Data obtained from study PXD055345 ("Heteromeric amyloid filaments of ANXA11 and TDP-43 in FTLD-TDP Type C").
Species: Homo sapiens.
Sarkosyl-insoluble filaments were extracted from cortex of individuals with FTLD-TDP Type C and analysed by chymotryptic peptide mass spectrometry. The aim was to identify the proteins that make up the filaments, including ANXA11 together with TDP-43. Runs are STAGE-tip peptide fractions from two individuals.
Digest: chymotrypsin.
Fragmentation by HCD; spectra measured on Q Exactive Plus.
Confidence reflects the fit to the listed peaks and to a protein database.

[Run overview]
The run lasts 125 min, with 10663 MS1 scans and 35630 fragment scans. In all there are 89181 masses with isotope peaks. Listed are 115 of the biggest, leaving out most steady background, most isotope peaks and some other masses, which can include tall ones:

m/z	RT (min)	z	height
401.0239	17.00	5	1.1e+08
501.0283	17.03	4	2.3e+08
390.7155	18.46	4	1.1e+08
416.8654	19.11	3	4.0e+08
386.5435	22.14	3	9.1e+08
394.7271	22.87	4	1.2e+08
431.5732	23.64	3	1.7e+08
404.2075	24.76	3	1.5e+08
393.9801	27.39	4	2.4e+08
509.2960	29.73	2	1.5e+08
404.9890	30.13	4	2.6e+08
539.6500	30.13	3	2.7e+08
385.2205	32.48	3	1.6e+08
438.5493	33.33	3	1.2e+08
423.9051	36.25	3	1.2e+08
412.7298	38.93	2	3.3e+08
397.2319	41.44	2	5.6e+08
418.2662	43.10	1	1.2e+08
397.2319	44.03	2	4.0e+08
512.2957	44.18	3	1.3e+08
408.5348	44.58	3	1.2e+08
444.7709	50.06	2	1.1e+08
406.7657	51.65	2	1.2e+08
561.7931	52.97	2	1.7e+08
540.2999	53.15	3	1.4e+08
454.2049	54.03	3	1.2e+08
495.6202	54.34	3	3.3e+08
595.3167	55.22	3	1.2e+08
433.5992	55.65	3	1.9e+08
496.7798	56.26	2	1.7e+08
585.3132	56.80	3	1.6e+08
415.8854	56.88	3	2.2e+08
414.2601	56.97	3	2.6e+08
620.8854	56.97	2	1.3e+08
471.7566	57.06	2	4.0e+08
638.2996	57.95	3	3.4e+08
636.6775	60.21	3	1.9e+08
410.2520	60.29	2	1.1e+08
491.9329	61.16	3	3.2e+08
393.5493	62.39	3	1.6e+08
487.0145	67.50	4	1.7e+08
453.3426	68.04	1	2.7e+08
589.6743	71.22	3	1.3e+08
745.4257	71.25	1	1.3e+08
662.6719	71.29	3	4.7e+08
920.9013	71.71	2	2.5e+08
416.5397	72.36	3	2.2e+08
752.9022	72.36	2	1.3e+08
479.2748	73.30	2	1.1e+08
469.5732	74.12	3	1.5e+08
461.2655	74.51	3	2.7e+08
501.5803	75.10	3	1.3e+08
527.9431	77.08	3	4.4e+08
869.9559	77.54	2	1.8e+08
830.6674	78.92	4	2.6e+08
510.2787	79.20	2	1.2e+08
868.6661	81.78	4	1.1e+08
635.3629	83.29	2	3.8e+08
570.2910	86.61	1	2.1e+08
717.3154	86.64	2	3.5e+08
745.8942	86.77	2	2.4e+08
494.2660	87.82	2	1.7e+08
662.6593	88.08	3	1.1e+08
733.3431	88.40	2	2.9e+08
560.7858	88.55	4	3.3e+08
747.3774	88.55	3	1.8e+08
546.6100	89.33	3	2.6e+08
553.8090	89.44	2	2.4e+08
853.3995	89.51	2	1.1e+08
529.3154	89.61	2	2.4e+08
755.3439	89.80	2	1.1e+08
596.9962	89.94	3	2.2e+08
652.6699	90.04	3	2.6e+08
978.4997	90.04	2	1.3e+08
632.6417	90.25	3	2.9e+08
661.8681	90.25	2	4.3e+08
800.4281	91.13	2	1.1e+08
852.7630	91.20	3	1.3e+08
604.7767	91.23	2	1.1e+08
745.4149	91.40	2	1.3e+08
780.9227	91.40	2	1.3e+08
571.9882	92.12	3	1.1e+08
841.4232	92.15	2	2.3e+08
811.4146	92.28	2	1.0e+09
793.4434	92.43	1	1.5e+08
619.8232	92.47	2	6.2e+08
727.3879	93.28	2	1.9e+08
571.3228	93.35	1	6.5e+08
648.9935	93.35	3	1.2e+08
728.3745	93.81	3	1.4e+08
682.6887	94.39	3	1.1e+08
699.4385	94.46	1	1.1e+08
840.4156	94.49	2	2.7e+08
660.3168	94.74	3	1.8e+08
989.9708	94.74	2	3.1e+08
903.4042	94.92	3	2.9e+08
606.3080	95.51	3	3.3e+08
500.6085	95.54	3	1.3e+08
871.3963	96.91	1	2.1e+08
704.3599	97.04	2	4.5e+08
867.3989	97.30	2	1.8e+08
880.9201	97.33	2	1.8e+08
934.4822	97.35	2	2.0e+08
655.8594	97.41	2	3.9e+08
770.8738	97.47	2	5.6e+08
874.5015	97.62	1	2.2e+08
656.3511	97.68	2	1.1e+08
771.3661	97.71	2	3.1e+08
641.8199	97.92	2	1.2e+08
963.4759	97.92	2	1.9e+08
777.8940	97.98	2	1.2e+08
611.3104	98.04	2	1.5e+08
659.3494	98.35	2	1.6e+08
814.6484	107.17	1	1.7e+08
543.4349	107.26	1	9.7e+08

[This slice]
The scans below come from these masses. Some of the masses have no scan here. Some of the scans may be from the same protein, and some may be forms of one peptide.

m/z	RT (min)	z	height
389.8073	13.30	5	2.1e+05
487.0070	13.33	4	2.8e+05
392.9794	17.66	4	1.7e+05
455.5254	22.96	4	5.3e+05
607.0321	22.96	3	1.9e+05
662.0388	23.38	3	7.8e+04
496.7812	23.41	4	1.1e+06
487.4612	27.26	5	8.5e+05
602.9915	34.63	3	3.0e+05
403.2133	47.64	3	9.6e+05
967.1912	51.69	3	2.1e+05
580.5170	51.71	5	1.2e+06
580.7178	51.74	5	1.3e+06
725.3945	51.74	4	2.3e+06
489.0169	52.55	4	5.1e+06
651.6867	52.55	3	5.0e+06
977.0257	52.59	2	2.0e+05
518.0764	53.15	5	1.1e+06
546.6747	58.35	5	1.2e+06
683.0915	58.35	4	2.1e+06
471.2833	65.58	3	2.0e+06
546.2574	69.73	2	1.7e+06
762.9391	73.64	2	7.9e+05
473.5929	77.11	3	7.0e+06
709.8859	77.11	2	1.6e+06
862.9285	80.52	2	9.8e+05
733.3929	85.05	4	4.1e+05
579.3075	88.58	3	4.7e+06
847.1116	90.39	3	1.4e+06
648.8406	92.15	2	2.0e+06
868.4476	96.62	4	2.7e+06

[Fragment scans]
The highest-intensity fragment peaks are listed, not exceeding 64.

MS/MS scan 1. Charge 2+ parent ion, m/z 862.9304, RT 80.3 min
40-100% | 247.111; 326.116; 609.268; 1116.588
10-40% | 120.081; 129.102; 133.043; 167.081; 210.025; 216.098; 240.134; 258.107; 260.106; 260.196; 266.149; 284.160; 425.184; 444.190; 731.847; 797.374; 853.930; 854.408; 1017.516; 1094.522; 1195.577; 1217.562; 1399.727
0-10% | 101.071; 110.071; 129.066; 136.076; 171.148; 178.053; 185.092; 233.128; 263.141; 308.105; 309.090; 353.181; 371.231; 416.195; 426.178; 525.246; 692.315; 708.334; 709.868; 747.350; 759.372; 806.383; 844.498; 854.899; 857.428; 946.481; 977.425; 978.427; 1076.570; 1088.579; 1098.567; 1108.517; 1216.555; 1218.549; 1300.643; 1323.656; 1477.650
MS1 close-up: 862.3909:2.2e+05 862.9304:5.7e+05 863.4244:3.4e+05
Candidate peptides: {"KVLSSSGSEAAVPSVC(cam)F": "highly likely, 90%"}
From: Plectin (PLEC, Q15149)
Peak identities:
m/z 120.081: imm F
m/z 133.043: imm C(cam)
m/z 266.149: int(VPS-H2O)
m/z 284.160: int(VPS)
m/z 308.105: y2-H2O
m/z 326.116: y2
m/z 425.184: y3
m/z 444.190: int(PSVC(cam))
m/z 609.268: y5
m/z 708.334: y6
m/z 853.930: parent-H2O++
m/z 854.408: parent-NH3++
m/z 857.428: b9-H2O
m/z 946.481: b10
m/z 1017.516: b11
m/z 1098.567: b12-H2O
m/z 1116.588: b12
m/z 1399.727: b15

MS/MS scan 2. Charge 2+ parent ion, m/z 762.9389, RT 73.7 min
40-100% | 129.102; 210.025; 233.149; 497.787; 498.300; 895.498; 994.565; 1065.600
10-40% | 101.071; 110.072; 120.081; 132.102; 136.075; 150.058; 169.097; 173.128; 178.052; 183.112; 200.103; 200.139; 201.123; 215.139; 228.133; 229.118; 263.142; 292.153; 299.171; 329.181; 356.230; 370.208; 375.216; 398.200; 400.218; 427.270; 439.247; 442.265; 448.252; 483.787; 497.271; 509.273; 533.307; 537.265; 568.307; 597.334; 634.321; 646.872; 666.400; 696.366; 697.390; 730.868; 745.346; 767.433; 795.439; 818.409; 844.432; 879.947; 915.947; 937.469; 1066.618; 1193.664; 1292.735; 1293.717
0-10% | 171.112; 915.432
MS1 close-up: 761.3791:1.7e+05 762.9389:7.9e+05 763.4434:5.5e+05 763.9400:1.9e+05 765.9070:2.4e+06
Candidate peptides: {"KAGVAAPATQVAQVTL": "almost certain, 99%"}
From: Plectin (PLEC, Q15149)
Peak identities:
m/z 101.071: imm Q
m/z 132.102: y1
m/z 169.097: int(AP)
m/z 171.112: int(VA)
m/z 173.128: int(VT-CO)
m/z 183.112: b2-NH3
m/z 200.103: int(AQ)
m/z 200.139: b2
m/z 201.123: int(VT)
m/z 215.139: y2-H2O
m/z 228.133: int(QV)
m/z 233.149: y2
m/z 299.171: int(QVA)
m/z 329.181: int(TQV)
m/z 356.230: b4
m/z 375.216: b9-H2O++
m/z 398.200: int(PATQ)
m/z 400.218: int(ATQV)
m/z 427.270: b5
m/z 439.247: b10-H2O++
m/z 442.265: y4-H2O
m/z 448.252: b10++
m/z 497.271: int(PATQV)
m/z 497.787: b11++
m/z 498.300: b6
m/z 533.307: b12++
m/z 568.307: int(PATQVA)
m/z 597.334: b13++
m/z 646.872: b14++
m/z 666.400: b8
m/z 697.390: b15++
m/z 767.433: b9
m/z 895.498: b10
m/z 994.565: b11
m/z 1065.600: b12
m/z 1193.664: b13
m/z 1292.735: b14

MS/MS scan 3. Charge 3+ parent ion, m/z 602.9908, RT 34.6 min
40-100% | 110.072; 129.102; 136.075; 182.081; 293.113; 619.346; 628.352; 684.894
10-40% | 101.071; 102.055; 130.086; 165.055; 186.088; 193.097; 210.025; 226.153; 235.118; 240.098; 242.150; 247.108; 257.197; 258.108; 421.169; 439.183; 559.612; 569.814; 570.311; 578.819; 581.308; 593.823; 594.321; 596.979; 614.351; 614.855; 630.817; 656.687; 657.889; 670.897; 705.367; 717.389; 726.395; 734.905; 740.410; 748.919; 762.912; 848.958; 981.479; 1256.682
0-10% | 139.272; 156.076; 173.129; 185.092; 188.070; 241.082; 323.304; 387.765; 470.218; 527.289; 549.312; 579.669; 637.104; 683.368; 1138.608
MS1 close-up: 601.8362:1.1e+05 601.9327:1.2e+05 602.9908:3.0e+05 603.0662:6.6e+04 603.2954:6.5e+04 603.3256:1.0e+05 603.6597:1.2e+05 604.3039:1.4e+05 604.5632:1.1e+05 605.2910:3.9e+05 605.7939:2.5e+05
Candidate peptides: {"KKPKVQSGSESVIQEY": "highly likely, 90%"}
From: Plectin (PLEC, Q15149)
Peak identities:
m/z 101.071: imm Q
m/z 102.055: imm E
m/z 129.102: b2++
m/z 136.075: imm Y
m/z 182.081: y1
m/z 226.153: int(KP)
m/z 240.098: int(QE-H2O)
m/z 242.150: int(IQ)
m/z 257.197: b2
m/z 258.108: int(QE)
m/z 293.113: y2-H2O
m/z 421.169: y3-H2O
m/z 439.183: y3
m/z 569.814: b11-H2O++
m/z 570.311: b11-NH3++
m/z 578.819: b11++
m/z 619.346: b12-H2O++
m/z 628.352: b12++
m/z 684.894: b13++
m/z 740.410: b14-NH3++
m/z 748.919: b14++

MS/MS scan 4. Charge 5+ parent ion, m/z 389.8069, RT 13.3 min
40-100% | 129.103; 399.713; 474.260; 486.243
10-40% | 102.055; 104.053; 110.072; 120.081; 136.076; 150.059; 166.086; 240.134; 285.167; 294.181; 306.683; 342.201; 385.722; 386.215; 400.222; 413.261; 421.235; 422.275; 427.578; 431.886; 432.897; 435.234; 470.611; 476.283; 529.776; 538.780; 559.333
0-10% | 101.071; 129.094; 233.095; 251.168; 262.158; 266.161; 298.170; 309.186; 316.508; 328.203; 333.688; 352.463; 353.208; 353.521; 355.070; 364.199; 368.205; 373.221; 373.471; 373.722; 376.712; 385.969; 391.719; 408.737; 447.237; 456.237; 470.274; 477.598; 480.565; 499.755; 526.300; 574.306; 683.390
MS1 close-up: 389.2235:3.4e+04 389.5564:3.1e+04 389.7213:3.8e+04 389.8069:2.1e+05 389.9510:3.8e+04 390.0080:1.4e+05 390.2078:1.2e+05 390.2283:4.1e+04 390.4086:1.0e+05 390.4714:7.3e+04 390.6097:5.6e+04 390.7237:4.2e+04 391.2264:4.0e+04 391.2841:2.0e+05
Candidate peptides: {"RQKQAADAEMEKHKKF": "almost certain, 99%"}
From: Plectin (PLEC, Q15149)
Peak identities:
m/z 101.071: imm Q
m/z 102.055: imm E
m/z 104.053: imm M
m/z 110.072: imm H
m/z 120.081: imm F
m/z 166.086: y1
m/z 262.158: b4-H2O++
m/z 266.161: int(KH)
m/z 285.167: b2
m/z 294.181: y2
m/z 298.170: b5-NH3++
m/z 306.683: b5++
m/z 316.508: y7+++
m/z 333.688: b6-NH3++
m/z 342.201: b6++
m/z 399.713: b7++
m/z 400.222: y6-NH3++
m/z 408.737: y6++
m/z 413.261: b3
m/z 422.275: y3
m/z 435.234: b8++
m/z 474.260: y7++
m/z 499.755: b9++
m/z 529.776: y8-H2O++
m/z 538.780: y8++
m/z 559.333: y4
m/z 574.306: y9++
m/z 683.390: b6

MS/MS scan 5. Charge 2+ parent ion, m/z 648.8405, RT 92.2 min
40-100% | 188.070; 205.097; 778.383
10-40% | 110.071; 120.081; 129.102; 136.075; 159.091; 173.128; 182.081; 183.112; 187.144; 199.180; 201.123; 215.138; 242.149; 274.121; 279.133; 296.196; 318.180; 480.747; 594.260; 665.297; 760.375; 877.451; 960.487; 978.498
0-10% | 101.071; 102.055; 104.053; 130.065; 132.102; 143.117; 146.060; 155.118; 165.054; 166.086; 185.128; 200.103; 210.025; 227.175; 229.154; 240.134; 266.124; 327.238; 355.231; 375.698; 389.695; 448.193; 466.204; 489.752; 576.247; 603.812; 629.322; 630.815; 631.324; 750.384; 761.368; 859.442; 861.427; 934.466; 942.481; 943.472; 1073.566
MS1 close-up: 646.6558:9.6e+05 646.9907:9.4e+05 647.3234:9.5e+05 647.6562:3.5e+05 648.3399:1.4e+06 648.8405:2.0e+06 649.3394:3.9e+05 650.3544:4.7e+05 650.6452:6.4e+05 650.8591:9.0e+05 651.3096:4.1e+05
Candidate peptides: {"EAQHQALVTLW via the M+1 peak": "almost certain, 99%"}
From: Plectin (PLEC, Q15149)
Peak identities:
m/z 101.071: imm Q
m/z 102.055: a1
m/z 110.071: imm H
m/z 159.091: imm W
m/z 173.128: int(VT-CO)
m/z 183.112: int(VT-H2O)
m/z 185.128: int(AL)
m/z 187.144: int(TL-CO)
m/z 200.103: int(AQ)
m/z 201.123: int(VT)
m/z 205.097: y1
m/z 215.138: int(TL)
m/z 266.124: int(QH)
m/z 318.180: y2
m/z 389.695: b7++
m/z 448.193: b4-H2O
m/z 466.204: b4
m/z 480.747: b9-H2O++
m/z 489.752: b9++
m/z 576.247: b5-H2O
m/z 594.260: b5
m/z 665.297: b6
m/z 750.384: a7
m/z 760.375: b7-H2O
m/z 778.383: b7
m/z 859.442: b8-H2O
m/z 877.451: b8
m/z 960.487: b9-H2O
m/z 978.498: b9
m/z 1073.566: b10-H2O

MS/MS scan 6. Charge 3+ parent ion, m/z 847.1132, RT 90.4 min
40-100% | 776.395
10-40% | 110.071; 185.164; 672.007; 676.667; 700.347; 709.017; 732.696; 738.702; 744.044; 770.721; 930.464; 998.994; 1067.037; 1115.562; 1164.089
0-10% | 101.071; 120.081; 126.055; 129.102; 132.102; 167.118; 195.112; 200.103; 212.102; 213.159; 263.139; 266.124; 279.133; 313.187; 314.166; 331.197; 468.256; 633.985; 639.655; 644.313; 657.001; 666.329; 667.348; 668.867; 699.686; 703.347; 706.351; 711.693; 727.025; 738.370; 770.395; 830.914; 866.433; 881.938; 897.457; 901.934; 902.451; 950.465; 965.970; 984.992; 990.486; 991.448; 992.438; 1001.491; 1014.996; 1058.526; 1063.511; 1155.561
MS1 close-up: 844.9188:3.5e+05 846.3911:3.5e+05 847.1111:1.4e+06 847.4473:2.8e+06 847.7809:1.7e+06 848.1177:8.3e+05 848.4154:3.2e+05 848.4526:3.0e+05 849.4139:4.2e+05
Candidate peptides: {"LVPPPNQEAQEAVTRLEAQHQAL": "highly likely, 90%"}
From: Plectin (PLEC, Q15149)
Peak identities:
m/z 101.071: imm Q
m/z 110.071: imm H
m/z 132.102: y1
m/z 185.164: a2
m/z 213.159: b2
m/z 313.187: y3-H2O
m/z 314.166: y3-NH3
m/z 331.197: y3
m/z 468.256: y4
m/z 667.348: y6
m/z 668.867: y12++
m/z 744.044: y20+++
m/z 776.395: y21+++
m/z 897.457: y16++
m/z 1058.526: y19-NH3++
m/z 1067.037: y19++
m/z 1115.562: y20++
m/z 1164.089: y21++

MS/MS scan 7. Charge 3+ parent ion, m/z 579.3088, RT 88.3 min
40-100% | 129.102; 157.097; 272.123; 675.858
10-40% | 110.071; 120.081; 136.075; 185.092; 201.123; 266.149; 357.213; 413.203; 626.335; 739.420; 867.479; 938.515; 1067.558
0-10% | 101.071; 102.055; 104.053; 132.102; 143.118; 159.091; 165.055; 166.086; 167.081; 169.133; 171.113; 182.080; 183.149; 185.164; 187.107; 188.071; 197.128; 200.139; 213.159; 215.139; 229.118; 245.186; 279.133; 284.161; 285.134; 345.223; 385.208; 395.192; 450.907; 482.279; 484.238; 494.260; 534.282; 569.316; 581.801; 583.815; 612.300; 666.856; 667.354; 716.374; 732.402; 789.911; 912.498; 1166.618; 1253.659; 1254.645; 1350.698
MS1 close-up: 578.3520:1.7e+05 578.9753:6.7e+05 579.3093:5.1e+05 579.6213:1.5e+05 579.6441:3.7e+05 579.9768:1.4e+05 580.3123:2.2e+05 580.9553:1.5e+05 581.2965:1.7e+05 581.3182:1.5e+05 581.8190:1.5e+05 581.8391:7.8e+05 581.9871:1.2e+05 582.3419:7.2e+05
Candidate peptides: {"GVDLPSVEAQLGSHRGL via the M+1 peak": "almost certain, 99%"}
From: Plectin (PLEC, Q15149)
Peak identities:
m/z 101.071: imm Q
m/z 102.055: imm E
m/z 110.071: imm H
m/z 129.102: a2
m/z 132.102: y1
m/z 157.097: b2
m/z 167.081: int(PS-H2O)
m/z 171.113: y2-H2O
m/z 185.092: int(PS)
m/z 187.107: int(SV)
m/z 201.123: int(DL-CO)
m/z 229.118: int(DL)
m/z 266.149: int(PSV-H2O)
m/z 272.123: b3
m/z 284.161: int(PSV)
m/z 345.223: y3
m/z 357.213: a4
m/z 385.208: b4
m/z 413.203: int(DLPS)
m/z 482.279: y4
m/z 484.238: int(PSVEA)
m/z 534.282: y10++
m/z 569.316: y5
m/z 583.815: y11++
m/z 612.300: int(PSVEAQ)
m/z 626.335: y6
m/z 666.856: y13-H2O++
m/z 667.354: y13-H2O++ isotope
m/z 675.858: y13++
m/z 732.402: y14++
m/z 739.420: y7
m/z 789.911: y15++
m/z 867.479: y8
m/z 938.515: y9
m/z 1067.558: y10
m/z 1350.698: y13

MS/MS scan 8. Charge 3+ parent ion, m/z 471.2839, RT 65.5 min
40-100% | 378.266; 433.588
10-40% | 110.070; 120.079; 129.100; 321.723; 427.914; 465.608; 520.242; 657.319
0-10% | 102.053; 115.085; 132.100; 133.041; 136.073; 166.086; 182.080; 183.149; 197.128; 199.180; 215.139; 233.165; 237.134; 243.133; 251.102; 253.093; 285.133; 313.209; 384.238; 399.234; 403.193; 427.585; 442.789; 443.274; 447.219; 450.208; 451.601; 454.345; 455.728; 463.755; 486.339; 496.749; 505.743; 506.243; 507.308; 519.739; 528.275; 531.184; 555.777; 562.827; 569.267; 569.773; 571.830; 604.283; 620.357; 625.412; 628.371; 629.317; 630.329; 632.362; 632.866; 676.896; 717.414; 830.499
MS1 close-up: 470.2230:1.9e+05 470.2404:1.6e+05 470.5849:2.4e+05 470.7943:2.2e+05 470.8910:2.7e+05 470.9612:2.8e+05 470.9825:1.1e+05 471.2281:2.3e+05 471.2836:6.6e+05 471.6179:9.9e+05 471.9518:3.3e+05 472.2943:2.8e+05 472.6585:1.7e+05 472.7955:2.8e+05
Candidate peptides: {"RIEEEIRVVRL": "almost certain, 99%"}
From: Plectin (PLEC, Q15149)
Peak identities:
m/z 102.053: imm E
m/z 132.100: y1
m/z 313.209: y5-NH3++
m/z 321.723: y5++
m/z 378.266: y6++
m/z 399.234: b3
m/z 442.789: y7++
m/z 463.755: b7++
m/z 465.608: parent-NH3+++
m/z 486.339: y4
m/z 507.308: y8++
m/z 528.275: b4
m/z 562.827: b9++
m/z 571.830: y9++
m/z 625.412: y5-NH3
m/z 628.371: y10++
m/z 632.362: b10-NH3++
m/z 632.866: b10-NH3++ isotope
m/z 657.319: b5

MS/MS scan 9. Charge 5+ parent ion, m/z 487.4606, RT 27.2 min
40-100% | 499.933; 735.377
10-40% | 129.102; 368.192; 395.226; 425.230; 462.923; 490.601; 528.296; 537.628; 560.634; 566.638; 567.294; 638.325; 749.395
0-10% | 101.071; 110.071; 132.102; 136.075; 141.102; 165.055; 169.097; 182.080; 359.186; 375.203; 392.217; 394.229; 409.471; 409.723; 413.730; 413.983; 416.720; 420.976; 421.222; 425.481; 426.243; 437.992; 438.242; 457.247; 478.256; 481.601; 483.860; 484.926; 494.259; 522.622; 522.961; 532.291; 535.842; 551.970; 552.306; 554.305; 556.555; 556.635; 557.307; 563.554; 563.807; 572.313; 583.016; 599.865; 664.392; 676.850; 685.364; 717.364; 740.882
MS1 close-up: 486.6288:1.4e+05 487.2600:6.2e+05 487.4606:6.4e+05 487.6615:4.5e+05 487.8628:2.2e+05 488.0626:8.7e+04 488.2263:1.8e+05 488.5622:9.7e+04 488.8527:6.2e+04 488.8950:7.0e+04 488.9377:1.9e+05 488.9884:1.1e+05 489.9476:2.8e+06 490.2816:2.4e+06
Candidate peptides: {"RAKIERARSDEGQLSPATRGAY via the M+1 peak": "highly likely, 90%"}
From: Plectin (PLEC, Q15149)
Peak identities:
m/z 101.071: imm Q
m/z 136.075: imm Y
m/z 141.102: int(PA-CO)
m/z 169.097: int(PA)
m/z 182.080: y1
m/z 359.186: y7-H2O++
m/z 368.192: y7++
m/z 395.226: b10+++
m/z 426.243: int(PATR)
m/z 438.242: b11+++
m/z 457.247: b12+++
m/z 483.860: parent-NH3^5
m/z 499.933: b13+++
m/z 537.628: b14+++
m/z 554.305: int(PATRGA)
m/z 566.638: b15+++
m/z 638.325: y6
m/z 676.850: b12-NH3++
m/z 685.364: b12++
m/z 717.364: y7-H2O
m/z 735.377: y7
m/z 740.882: b13-NH3++
m/z 749.395: b13++

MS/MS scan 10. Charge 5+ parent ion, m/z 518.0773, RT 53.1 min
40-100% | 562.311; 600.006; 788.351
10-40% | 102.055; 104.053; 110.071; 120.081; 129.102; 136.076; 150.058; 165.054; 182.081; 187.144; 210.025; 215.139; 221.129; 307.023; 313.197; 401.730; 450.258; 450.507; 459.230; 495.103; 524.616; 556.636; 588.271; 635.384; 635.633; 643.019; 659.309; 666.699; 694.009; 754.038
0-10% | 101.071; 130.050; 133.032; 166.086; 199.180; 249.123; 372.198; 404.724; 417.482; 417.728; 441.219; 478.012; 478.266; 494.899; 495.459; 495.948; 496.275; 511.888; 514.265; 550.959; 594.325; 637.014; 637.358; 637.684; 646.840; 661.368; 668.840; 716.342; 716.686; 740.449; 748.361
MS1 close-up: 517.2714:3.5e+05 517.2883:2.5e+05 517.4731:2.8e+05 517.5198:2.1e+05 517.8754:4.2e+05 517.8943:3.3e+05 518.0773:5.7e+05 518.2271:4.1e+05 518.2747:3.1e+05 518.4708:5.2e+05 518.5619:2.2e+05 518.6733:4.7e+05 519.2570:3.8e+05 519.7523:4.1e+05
Candidate peptides: {"RQSSEAEIQAKARQAEAAERSRL via the M+1 peak": "highly likely, 90%"}
From: Plectin (PLEC, Q15149)
Peak identities:
m/z 101.071: imm Q
m/z 102.055: imm E
m/z 372.198: b3
m/z 401.730: y7++
m/z 441.219: b4-H2O
m/z 459.230: b4
m/z 495.948: y13+++
m/z 562.311: y15+++
m/z 588.271: b5
m/z 600.006: y16+++
m/z 643.019: y17+++
m/z 659.309: b6
m/z 666.699: y18+++
m/z 788.351: b7

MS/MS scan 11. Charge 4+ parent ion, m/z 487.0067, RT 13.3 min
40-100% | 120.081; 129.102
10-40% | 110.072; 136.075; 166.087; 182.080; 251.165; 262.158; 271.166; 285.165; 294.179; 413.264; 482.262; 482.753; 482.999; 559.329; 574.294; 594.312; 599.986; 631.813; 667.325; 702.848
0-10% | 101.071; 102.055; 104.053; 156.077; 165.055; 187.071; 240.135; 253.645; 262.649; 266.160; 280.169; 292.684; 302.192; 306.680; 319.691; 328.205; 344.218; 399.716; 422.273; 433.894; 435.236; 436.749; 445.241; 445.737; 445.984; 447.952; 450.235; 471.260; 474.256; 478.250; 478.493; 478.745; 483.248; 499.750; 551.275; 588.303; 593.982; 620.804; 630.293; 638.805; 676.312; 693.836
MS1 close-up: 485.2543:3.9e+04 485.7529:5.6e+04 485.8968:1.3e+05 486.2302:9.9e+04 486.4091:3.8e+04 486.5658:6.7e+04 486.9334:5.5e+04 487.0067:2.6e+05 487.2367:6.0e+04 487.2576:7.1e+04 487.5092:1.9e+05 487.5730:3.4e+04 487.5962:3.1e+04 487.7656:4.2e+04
The same neutral mass as scan 4, at another charge and at about the same time. The peaks in common include scan 4's b8++, b9++, y1, y2, y3, y4, y7++ and y9++.
Candidate peptides: {"RQKQAADAEMEKHKKF": "almost certain, 99%"}
From: Plectin (PLEC, Q15149)
Peak identities:
m/z 101.071: imm Q
m/z 102.055: imm E
m/z 104.053: imm M
m/z 110.072: imm H
m/z 120.081: imm F
m/z 166.087: y1
m/z 187.071: int(AD)
m/z 262.158: b4-H2O++
m/z 262.649: b4-NH3++
m/z 266.160: int(KH)
m/z 271.166: b4++
m/z 280.169: y4++
m/z 285.165: b2
m/z 294.179: y2
m/z 306.680: b5++
m/z 344.218: y5++
m/z 399.716: b7++
m/z 413.264: b3
m/z 422.273: y3
m/z 435.236: b8++
m/z 474.256: y7++
m/z 482.753: parent-NH3++++
m/z 482.999: parent-NH3++++ isotope
m/z 483.248: parent-NH3++++ 2nd isotope
m/z 499.750: b9++
m/z 551.275: b14+++
m/z 559.329: y4
m/z 574.294: y9++
m/z 593.982: b15+++
m/z 631.813: y10++
m/z 667.325: y11++
m/z 693.836: b12++
m/z 702.848: y12++

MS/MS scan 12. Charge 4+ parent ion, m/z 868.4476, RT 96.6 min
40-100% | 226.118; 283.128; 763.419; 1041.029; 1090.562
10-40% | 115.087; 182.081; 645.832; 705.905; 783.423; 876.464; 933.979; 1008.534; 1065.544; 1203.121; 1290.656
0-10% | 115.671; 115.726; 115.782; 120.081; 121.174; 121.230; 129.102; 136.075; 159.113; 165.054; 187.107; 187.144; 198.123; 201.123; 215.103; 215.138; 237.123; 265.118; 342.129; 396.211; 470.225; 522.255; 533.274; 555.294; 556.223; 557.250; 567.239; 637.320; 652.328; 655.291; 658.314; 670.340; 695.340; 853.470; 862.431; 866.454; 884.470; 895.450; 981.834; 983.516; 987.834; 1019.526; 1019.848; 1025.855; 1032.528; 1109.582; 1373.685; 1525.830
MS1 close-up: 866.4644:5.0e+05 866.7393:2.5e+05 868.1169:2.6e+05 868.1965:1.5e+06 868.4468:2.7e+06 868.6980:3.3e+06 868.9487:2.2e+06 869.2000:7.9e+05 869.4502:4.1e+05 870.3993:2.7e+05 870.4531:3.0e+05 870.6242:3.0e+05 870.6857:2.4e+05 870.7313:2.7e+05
Candidate peptides: {"SVAERDLGVTRLLDPEDVDVPQPDEKSIITY via the M+1 peak": "almost certain, 99%"}
From: Plectin (PLEC, Q15149)
Peak identities:
m/z 136.075: imm Y
m/z 159.113: a2
m/z 182.081: y1
m/z 187.107: b2
m/z 187.144: int(IT-CO)
m/z 198.123: int(PQ-CO)
m/z 201.123: int(VT)
m/z 215.103: int(DV)
m/z 215.138: int(IT)
m/z 226.118: int(PQ)
m/z 265.118: y2-H2O
m/z 283.128: y2
m/z 342.129: int(DPE)
m/z 396.211: y3
m/z 470.225: int(PDEK)
m/z 533.274: y9++
m/z 556.223: int(PEDVD)
m/z 567.239: int(PQPDE)
m/z 637.320: y11-NH3++
m/z 645.832: y11++
m/z 655.291: int(PEDVDV)
m/z 658.314: b6
m/z 670.340: int(PDEKSI)
m/z 705.905: b13++
m/z 763.419: b14++
m/z 853.470: y7
m/z 876.464: b16++
m/z 933.979: b17++
m/z 983.516: b18++
m/z 987.834: b27+++
m/z 1041.029: b19++
m/z 1065.544: y9
m/z 1090.562: b20++
m/z 1203.121: b22++
m/z 1290.656: y11
m/z 1373.685: b25++
m/z 1525.830: b14

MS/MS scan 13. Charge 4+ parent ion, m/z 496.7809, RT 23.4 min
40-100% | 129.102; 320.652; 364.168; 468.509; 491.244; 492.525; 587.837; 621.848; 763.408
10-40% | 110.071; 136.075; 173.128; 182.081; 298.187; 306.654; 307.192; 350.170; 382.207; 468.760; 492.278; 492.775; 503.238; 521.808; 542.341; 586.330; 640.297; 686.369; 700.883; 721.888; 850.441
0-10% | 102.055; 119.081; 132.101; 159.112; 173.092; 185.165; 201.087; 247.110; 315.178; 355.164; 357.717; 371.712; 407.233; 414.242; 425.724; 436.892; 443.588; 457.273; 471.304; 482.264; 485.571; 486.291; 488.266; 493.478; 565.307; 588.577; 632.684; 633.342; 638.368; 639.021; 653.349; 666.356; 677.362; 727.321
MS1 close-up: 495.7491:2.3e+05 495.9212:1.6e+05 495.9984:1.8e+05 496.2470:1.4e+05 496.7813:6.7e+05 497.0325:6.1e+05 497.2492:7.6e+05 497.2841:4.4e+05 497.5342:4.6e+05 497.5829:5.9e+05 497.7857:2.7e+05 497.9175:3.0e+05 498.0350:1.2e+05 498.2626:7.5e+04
Candidate peptides: {"ASRVKAEAEAAREKQRAL": "almost certain, 99%"}
From: Plectin (PLEC, Q15149)
Peak identities:
m/z 102.055: imm E
m/z 132.101: y1
m/z 298.187: b6-H2O++
m/z 307.192: b6++
m/z 315.178: b3
m/z 371.712: b7++
m/z 407.233: b8++
m/z 414.242: b4
m/z 471.304: int(SRVK)
m/z 486.291: y8++
m/z 492.278: parent-H2O++++
m/z 492.525: parent-NH3++++
m/z 492.775: parent-NH3++++ isotope
m/z 521.808: y9++
m/z 542.341: b5
m/z 586.330: y10++
m/z 621.848: y11++
m/z 638.368: y17+++
m/z 677.362: y12-H2O++
m/z 686.369: y12++
m/z 721.888: y13++

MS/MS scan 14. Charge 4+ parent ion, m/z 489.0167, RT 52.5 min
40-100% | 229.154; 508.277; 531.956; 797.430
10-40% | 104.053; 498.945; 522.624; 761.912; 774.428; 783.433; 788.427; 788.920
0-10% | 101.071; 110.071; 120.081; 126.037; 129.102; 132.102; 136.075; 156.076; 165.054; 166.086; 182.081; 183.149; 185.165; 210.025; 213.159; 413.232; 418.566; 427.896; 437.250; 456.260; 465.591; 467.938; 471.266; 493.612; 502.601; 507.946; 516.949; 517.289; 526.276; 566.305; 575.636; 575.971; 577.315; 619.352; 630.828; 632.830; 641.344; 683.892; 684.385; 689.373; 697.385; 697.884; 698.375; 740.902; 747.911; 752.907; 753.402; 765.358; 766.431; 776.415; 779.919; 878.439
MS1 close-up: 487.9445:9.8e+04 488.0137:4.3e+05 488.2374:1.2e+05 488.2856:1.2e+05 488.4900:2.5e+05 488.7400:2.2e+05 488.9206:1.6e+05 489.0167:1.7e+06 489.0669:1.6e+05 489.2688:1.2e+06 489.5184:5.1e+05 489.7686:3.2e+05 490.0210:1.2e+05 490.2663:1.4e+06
Candidate peptides: {"LQDARRRQEQIQAMPL": "highly likely, 90%"}
From: Plectin (PLEC, Q15149)
Peak identities:
m/z 101.071: imm Q
m/z 104.053: imm M
m/z 132.102: y1
m/z 229.154: y2
m/z 427.896: b10+++
m/z 465.591: b11+++
m/z 508.277: b12+++
m/z 531.956: b13+++
m/z 566.305: b5-H2O
m/z 575.636: b14+++
m/z 575.971: b14+++ isotope
m/z 577.315: b9++
m/z 632.830: b10-NH3++
m/z 641.344: b10++
m/z 689.373: b11-NH3++
m/z 697.884: b11++
m/z 752.907: b12-H2O++
m/z 753.402: b12-NH3++
m/z 761.912: b12++
m/z 788.427: b13-H2O++
m/z 788.920: b13-NH3++
m/z 797.430: b13++

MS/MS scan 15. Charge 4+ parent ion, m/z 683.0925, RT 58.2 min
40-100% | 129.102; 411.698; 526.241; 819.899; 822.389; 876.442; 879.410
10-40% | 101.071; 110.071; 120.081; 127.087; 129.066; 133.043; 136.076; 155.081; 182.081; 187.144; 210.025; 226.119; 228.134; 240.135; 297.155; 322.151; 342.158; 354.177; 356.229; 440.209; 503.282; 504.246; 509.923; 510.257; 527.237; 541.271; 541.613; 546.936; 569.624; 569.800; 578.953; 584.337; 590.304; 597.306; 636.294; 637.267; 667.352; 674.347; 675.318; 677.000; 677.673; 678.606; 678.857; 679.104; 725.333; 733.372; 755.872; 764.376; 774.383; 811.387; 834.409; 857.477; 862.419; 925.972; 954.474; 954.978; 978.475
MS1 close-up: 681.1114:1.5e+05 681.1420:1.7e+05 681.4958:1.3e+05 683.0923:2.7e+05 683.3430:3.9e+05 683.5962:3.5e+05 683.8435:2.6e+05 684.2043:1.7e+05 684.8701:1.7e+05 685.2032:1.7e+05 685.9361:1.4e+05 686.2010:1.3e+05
Candidate peptides: {"KQVEVTVHKGDEC(cam)QLVGPAQPSHW": "highly likely, 90%"}
From: Plectin (PLEC, Q15149)
Peak identities:
m/z 101.071: imm Q
m/z 110.071: imm H
m/z 120.081: b2-H2O++
m/z 127.087: int(GP-CO)
m/z 133.043: imm C(cam)
m/z 155.081: int(GP)
m/z 226.119: int(QP)
m/z 228.134: int(QV)
m/z 240.135: b2-NH3
m/z 297.155: int(PAQ)
m/z 322.151: int(PSH)
m/z 342.158: y2
m/z 354.177: int(GPAQ)
m/z 356.229: b3
m/z 411.698: y7++
m/z 440.209: y8++
m/z 504.246: b13+++
m/z 526.241: y4
m/z 546.936: b14+++
m/z 584.337: b5
m/z 636.294: y5-H2O
m/z 637.267: y5-NH3
m/z 725.333: y6
m/z 755.872: b13++
m/z 811.387: b14-NH3++
m/z 819.899: b14++
m/z 822.389: y7
m/z 876.442: b15++
m/z 879.410: y8
m/z 925.972: b16++
m/z 954.474: b17++
m/z 954.978: b17++ isotope
m/z 978.475: y9

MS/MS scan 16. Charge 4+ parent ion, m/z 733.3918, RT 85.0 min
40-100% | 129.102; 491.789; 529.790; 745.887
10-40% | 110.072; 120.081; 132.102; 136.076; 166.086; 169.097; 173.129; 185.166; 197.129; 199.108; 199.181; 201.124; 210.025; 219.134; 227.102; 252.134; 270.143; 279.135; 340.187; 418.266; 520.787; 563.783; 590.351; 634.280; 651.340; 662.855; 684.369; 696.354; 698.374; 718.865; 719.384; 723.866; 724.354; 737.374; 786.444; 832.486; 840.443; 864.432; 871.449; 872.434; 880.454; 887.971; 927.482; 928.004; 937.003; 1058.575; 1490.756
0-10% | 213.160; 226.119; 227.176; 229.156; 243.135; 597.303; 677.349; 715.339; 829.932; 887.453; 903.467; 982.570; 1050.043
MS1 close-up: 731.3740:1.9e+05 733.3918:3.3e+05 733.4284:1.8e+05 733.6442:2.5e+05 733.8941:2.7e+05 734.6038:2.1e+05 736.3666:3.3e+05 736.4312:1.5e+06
Candidate peptides: {"RAHEEQLKEAQAVPATLPELEATKASL": "highly likely, 90%"}
From: Plectin (PLEC, Q15149)
Peak identities:
m/z 110.072: imm H
m/z 132.102: y1
m/z 169.097: int(PA)
m/z 197.129: int(VP)
m/z 199.108: int(PE-CO)
m/z 201.124: y2-H2O
m/z 219.134: y2
m/z 227.102: int(PE)
m/z 243.135: int(EL)
m/z 252.134: int(PAT-H2O)
m/z 270.143: int(PAT)
m/z 340.187: int(LPE)
m/z 418.266: y4
m/z 520.787: y10-H2O++
m/z 529.790: y10++
m/z 590.351: y6
m/z 696.354: b12++
m/z 719.384: y7
m/z 737.374: b13-NH3++
m/z 745.887: b13++
m/z 829.932: b15++
m/z 832.486: y8
m/z 864.432: b7
m/z 871.449: b16-H2O++
m/z 880.454: b16++
m/z 928.004: b17-H2O++
m/z 937.003: b17++
m/z 1050.043: b19++
m/z 1058.575: y10
m/z 1490.756: b13

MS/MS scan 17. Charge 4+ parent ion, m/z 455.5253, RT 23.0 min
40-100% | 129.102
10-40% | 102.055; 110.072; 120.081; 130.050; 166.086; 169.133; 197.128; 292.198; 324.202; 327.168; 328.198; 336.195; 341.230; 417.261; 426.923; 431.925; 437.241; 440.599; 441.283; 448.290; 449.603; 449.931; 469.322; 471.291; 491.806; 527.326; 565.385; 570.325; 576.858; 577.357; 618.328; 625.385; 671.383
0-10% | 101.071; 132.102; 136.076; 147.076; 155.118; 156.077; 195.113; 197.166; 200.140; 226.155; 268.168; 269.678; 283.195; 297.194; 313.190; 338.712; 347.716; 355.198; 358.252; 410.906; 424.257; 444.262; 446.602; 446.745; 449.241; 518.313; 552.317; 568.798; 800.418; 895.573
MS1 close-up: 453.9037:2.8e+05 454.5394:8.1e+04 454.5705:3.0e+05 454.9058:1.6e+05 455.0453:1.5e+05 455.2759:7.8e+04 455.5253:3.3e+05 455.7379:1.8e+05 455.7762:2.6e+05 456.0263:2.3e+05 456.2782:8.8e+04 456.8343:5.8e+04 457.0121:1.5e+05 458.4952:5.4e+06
Candidate peptides: {"KAQLEPVASPAKKPKVQ": "almost certain, 99%"}
From: Plectin (PLEC, Q15149)
Peak identities:
m/z 101.071: imm Q
m/z 102.055: imm E
m/z 130.050: y1-NH3
m/z 147.076: y1
m/z 200.140: b2
m/z 268.168: int(PVA)
m/z 297.194: int(PAK)
m/z 313.190: int(AQL)
m/z 327.168: int(ASPA)
m/z 328.198: b3
m/z 355.198: int(PVAS)
m/z 417.261: y12+++
m/z 424.257: b4-NH3
m/z 441.283: b4
m/z 448.290: y8++
m/z 471.291: y4
m/z 491.806: y9++
m/z 527.326: y10++
m/z 552.317: b5-H2O
m/z 570.325: b5
m/z 576.858: y11++
m/z 577.357: y11++ isotope
m/z 625.385: y12++
m/z 895.573: y8

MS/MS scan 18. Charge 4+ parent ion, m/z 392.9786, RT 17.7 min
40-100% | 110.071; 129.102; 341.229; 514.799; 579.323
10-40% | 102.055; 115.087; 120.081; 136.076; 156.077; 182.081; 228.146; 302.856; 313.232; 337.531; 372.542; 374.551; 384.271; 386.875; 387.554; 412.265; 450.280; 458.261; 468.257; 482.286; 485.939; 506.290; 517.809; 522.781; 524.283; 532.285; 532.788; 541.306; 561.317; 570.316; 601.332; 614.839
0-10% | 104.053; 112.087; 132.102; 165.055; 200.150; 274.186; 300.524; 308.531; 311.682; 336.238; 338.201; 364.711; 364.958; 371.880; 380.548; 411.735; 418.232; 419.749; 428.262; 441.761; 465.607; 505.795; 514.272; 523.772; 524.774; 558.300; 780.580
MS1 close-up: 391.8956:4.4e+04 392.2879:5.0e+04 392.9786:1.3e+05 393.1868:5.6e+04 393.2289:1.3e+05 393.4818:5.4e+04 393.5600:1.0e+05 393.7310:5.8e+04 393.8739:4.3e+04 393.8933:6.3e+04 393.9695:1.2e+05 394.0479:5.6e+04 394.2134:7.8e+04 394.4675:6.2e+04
Candidate peptides: {"RALAEEAKRQRQL": "highly likely, 95%"}
From: Plectin (PLEC, Q15149)
Peak identities:
m/z 102.055: imm E
m/z 112.087: imm R-NH3
m/z 132.102: y1
m/z 200.150: a2
m/z 228.146: b2
m/z 300.524: y7+++
m/z 313.232: a3
m/z 341.229: b3
m/z 384.271: a4
m/z 412.265: b4
m/z 441.761: y7-NH3++
m/z 450.280: y7++
m/z 505.795: y8-H2O++
m/z 506.290: y8-NH3++
m/z 514.799: y8++
m/z 524.283: b5-NH3
m/z 541.306: b5
m/z 570.316: y9-H2O++
m/z 579.323: y9++
m/z 614.839: y10++

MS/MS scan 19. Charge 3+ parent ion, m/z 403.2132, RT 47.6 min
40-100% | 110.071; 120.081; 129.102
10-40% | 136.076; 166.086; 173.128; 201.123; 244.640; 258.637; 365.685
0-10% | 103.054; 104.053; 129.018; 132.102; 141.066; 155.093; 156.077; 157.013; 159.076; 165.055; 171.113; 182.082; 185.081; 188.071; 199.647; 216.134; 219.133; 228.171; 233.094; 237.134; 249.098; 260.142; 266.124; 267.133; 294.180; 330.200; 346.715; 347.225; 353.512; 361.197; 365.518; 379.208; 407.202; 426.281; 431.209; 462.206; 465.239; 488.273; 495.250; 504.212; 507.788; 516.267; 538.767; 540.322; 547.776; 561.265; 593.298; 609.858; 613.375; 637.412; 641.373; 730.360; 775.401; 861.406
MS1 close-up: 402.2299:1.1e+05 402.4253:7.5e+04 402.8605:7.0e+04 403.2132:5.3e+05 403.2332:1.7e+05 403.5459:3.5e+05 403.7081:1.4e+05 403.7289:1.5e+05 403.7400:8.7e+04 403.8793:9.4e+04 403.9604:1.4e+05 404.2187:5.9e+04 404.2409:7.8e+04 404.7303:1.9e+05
Candidate peptides: {"HQLHVDMKSL": "almost certain, 99%"}
From: Plectin (PLEC, Q15149)
Peak identities:
m/z 104.053: imm M
m/z 110.071: imm H
m/z 132.102: y1
m/z 201.123: y2-H2O
m/z 219.133: y2
m/z 249.098: b2-NH3
m/z 258.637: b4++
m/z 266.124: b2
m/z 330.200: y3-NH3
m/z 347.225: y3
m/z 361.197: b3-H2O
m/z 365.685: b6++
m/z 379.208: b3
m/z 431.209: b7++
m/z 488.273: a4
m/z 495.250: b8++
m/z 516.267: b4
m/z 538.767: b9++
m/z 593.298: y5
m/z 730.360: b6
m/z 861.406: b7

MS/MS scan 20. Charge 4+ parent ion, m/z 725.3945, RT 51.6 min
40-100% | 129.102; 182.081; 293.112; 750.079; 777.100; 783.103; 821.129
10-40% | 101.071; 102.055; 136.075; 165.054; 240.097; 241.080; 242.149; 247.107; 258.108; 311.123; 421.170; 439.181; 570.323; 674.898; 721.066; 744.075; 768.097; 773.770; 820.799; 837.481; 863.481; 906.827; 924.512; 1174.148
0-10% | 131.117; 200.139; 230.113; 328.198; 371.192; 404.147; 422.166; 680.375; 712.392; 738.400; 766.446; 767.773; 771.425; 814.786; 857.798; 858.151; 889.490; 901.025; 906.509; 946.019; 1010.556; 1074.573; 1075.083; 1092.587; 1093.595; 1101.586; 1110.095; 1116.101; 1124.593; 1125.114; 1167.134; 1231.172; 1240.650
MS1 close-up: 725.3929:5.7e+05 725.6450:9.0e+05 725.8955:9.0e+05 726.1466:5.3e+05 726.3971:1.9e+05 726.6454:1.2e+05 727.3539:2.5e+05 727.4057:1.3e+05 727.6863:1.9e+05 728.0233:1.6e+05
Compared with scan 17, this peptide measures about 1079.48 Da heavier. Recurring here: that scan's b2, b3 and b5.
Candidate peptides: {"KAQLEPVASPAKKPKVQSGSESVIQEY": "almost certain, 99%"}
From: Plectin (PLEC, Q15149)
Peak identities:
m/z 101.071: imm Q
m/z 102.055: imm E
m/z 136.075: imm Y
m/z 182.081: y1
m/z 200.139: b2
m/z 230.113: int(QE-CO)
m/z 240.097: int(QE-H2O)
m/z 242.149: int(QL)
m/z 258.108: int(QE)
m/z 293.112: y2-H2O
m/z 311.123: y2
m/z 328.198: b3
m/z 371.192: int(QLE)
m/z 421.170: y3-H2O
m/z 439.181: y3
m/z 570.323: b5
m/z 674.898: b13++
m/z 721.066: b21+++
m/z 750.079: b22+++
m/z 766.446: b7
m/z 783.103: b23+++
m/z 820.799: b24+++
m/z 821.129: b24+++ isotope
m/z 837.481: b8
m/z 857.798: y24+++
m/z 863.481: b25+++
m/z 924.512: b9
m/z 1116.101: b22-NH3++
m/z 1174.148: b23++

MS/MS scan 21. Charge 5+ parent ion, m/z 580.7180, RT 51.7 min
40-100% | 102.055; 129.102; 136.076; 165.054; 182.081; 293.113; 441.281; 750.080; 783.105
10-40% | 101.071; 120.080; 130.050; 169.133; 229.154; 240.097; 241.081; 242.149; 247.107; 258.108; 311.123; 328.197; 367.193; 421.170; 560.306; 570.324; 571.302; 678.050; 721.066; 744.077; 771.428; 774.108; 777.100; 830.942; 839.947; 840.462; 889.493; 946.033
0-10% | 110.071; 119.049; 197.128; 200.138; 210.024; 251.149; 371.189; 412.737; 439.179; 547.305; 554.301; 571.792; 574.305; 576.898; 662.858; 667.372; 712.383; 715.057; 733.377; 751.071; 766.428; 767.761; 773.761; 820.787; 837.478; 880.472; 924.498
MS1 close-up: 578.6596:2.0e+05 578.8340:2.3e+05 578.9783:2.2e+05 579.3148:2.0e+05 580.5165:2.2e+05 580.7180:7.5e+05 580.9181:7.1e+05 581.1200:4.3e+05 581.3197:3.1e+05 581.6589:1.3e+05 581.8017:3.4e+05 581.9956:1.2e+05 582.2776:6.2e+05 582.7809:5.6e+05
Candidate peptides: {"KAQLEPVASPAKKPKVQSGSESVIQEY via the M+1 peak": "almost certain, 99%"}
From: Plectin (PLEC, Q15149)
Peak identities:
m/z 101.071: imm Q
m/z 102.055: imm E
m/z 136.076: imm Y
m/z 169.133: int(PV-CO)
m/z 182.081: y1
m/z 197.128: int(PV)
m/z 200.138: b2
m/z 240.097: int(QE-H2O)
m/z 242.149: int(QL)
m/z 258.108: int(QE)
m/z 293.113: y2-H2O
m/z 311.123: y2
m/z 328.197: b3
m/z 371.189: int(QLE)
m/z 421.170: y3-H2O
m/z 439.179: y3
m/z 441.281: b4
m/z 570.324: b5
m/z 667.372: b6
m/z 678.050: b20+++
m/z 721.066: b21+++
m/z 750.080: b22+++
m/z 783.105: b23+++
m/z 820.787: b24+++
m/z 830.942: y15-H2O++
m/z 837.478: b8
m/z 839.947: y15++
m/z 924.498: b9

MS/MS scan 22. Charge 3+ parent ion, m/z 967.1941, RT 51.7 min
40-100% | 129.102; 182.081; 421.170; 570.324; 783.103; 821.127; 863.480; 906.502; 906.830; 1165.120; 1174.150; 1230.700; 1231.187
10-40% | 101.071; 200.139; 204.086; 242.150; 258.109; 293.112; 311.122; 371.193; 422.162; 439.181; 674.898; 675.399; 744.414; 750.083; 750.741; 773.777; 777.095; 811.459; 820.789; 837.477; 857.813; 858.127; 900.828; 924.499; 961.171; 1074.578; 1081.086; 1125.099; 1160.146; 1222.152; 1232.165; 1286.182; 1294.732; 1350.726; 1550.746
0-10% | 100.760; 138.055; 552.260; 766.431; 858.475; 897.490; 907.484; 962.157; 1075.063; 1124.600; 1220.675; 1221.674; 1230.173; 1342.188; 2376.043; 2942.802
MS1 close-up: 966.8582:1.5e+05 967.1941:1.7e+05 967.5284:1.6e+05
Candidate peptides: {"KAQLEPVASPAKKPKVQSGSESVIQEY via the M+1 peak": "almost certain, 99%"}
From: Plectin (PLEC, Q15149)
Peak identities:
m/z 101.071: imm Q
m/z 182.081: y1
m/z 200.139: b2
m/z 242.150: int(QL)
m/z 258.109: int(QE)
m/z 293.112: y2-H2O
m/z 311.122: y2
m/z 371.193: int(QLE)
m/z 421.170: y3-H2O
m/z 422.162: y3-NH3
m/z 439.181: y3
m/z 552.260: y4
m/z 570.324: b5
m/z 674.898: b13++
m/z 675.399: b13++ isotope
m/z 766.431: b7
m/z 837.477: b8
m/z 906.502: b9-H2O
m/z 907.484: b9-NH3
m/z 924.499: b9
m/z 961.171: parent-NH3+++
m/z 1074.578: b11-H2O
m/z 1081.086: b21++
m/z 1124.600: b22++
m/z 1125.099: b22++ isotope
m/z 1165.120: y22++
m/z 1174.150: b23++
m/z 1221.674: b24-H2O++
m/z 1230.700: b24++
m/z 1286.182: y24++
m/z 1294.732: b25++
m/z 1350.726: b26-NH3++
m/z 1550.746: y14

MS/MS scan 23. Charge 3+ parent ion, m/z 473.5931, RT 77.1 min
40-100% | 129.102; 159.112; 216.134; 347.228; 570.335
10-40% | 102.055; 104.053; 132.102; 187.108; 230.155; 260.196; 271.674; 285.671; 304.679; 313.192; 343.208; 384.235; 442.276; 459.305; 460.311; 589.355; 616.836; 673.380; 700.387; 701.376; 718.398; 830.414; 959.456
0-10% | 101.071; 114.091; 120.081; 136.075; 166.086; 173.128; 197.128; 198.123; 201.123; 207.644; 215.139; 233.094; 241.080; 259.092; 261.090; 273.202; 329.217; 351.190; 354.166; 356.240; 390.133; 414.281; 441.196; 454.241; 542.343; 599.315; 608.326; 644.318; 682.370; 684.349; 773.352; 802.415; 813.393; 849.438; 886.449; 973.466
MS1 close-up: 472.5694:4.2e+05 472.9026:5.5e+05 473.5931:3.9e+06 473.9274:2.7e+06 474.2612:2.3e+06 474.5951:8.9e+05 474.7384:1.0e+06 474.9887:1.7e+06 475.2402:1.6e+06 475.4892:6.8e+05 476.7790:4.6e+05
Candidate peptides: {"SVRVQMEELSKL": "almost certain, 99%"}
From: Plectin (PLEC, Q15149)
Peak identities:
m/z 101.071: imm Q
m/z 102.055: imm E
m/z 104.053: imm M
m/z 114.091: y1-H2O
m/z 132.102: y1
m/z 159.112: a2
m/z 173.128: int(LS-CO)
m/z 187.108: b2
m/z 198.123: int(SK-H2O)
m/z 201.123: int(LS)
m/z 216.134: int(SK)
m/z 233.094: int(ME-CO)
m/z 241.080: int(EE-H2O)
m/z 259.092: int(EE)
m/z 260.196: y2
m/z 261.090: int(ME)
m/z 285.671: b5++
m/z 329.217: y3-H2O
m/z 343.208: b3
m/z 347.228: y3
m/z 351.190: b6++
m/z 384.235: int(RVQ)
m/z 390.133: int(MEE)
m/z 414.281: a4
m/z 442.276: b4
m/z 460.311: y4
m/z 542.343: a5
m/z 570.335: b5
m/z 589.355: y5
m/z 608.326: y10-NH3++
m/z 616.836: y10++
m/z 673.380: a6
m/z 684.349: b6-NH3
m/z 700.387: y6-H2O
m/z 701.376: b6
m/z 718.398: y6
m/z 813.393: b7-NH3
m/z 830.414: b7
m/z 849.438: y7
m/z 959.456: b8

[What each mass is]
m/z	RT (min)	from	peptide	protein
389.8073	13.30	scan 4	RQKQAADAEMEKHKKF	PLEC
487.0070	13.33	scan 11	RQKQAADAEMEKHKKF	PLEC
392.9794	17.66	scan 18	RALAEEAKRQRQL	PLEC
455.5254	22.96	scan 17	KAQLEPVASPAKKPKVQ	PLEC
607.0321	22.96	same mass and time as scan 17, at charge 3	KAQLEPVASPAKKPKVQ	PLEC
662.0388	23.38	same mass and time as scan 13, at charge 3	ASRVKAEAEAAREKQRAL	PLEC
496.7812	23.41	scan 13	ASRVKAEAEAAREKQRAL	PLEC
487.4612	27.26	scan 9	RAKIERARSDEGQLSPATRGAY via the M+1 peak	PLEC
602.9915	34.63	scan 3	KKPKVQSGSESVIQEY	PLEC
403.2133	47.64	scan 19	HQLHVDMKSL	PLEC
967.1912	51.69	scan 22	KAQLEPVASPAKKPKVQSGSESVIQEY via the M+1 peak	PLEC
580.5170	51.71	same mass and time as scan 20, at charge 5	KAQLEPVASPAKKPKVQSGSESVIQEY	PLEC
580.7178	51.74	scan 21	KAQLEPVASPAKKPKVQSGSESVIQEY via the M+1 peak	PLEC
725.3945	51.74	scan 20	KAQLEPVASPAKKPKVQSGSESVIQEY	PLEC
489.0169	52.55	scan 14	LQDARRRQEQIQAMPL	PLEC
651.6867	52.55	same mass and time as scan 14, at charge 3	LQDARRRQEQIQAMPL	PLEC
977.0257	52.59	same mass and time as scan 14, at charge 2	LQDARRRQEQIQAMPL	PLEC
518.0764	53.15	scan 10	RQSSEAEIQAKARQAEAAERSRL via the M+1 peak	PLEC
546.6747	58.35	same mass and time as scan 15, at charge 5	KQVEVTVHKGDEC(cam)QLVGPAQPSHW	PLEC
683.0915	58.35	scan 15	KQVEVTVHKGDEC(cam)QLVGPAQPSHW	PLEC
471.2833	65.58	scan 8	RIEEEIRVVRL	PLEC
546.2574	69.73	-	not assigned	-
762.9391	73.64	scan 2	KAGVAAPATQVAQVTL	PLEC
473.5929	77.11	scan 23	SVRVQMEELSKL	PLEC
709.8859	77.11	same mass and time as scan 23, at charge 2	SVRVQMEELSKL	PLEC
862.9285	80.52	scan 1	KVLSSSGSEAAVPSVC(cam)F	PLEC
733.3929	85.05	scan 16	RAHEEQLKEAQAVPATLPELEATKASL	PLEC
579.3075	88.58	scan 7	GVDLPSVEAQLGSHRGL via the M+1 peak	PLEC
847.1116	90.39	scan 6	LVPPPNQEAQEAVTRLEAQHQAL	PLEC
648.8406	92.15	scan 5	EAQHQALVTLW via the M+1 peak	PLEC
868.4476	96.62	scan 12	SVAERDLGVTRLLDPEDVDVPQPDEKSIITY via the M+1 peak	PLEC

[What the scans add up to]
- Scans 1, 2, 3, 4, 5, 6, 7, 8, 9, 10, 11, 12, 13, 14, 15, 16, 17, 18, 19, 20, 21, 22 and 23: 20 peptides of Plectin (PLEC, Q15149). These scans cover residues 361-391, 630-645, 682-698, 706-727, 953-1030, 1243-1269, 1360-1375, 1427-1453, 1563-1596, 1655-1672, 1944-1956, 2295-2310 and 2369-2380 of its 4684 residues.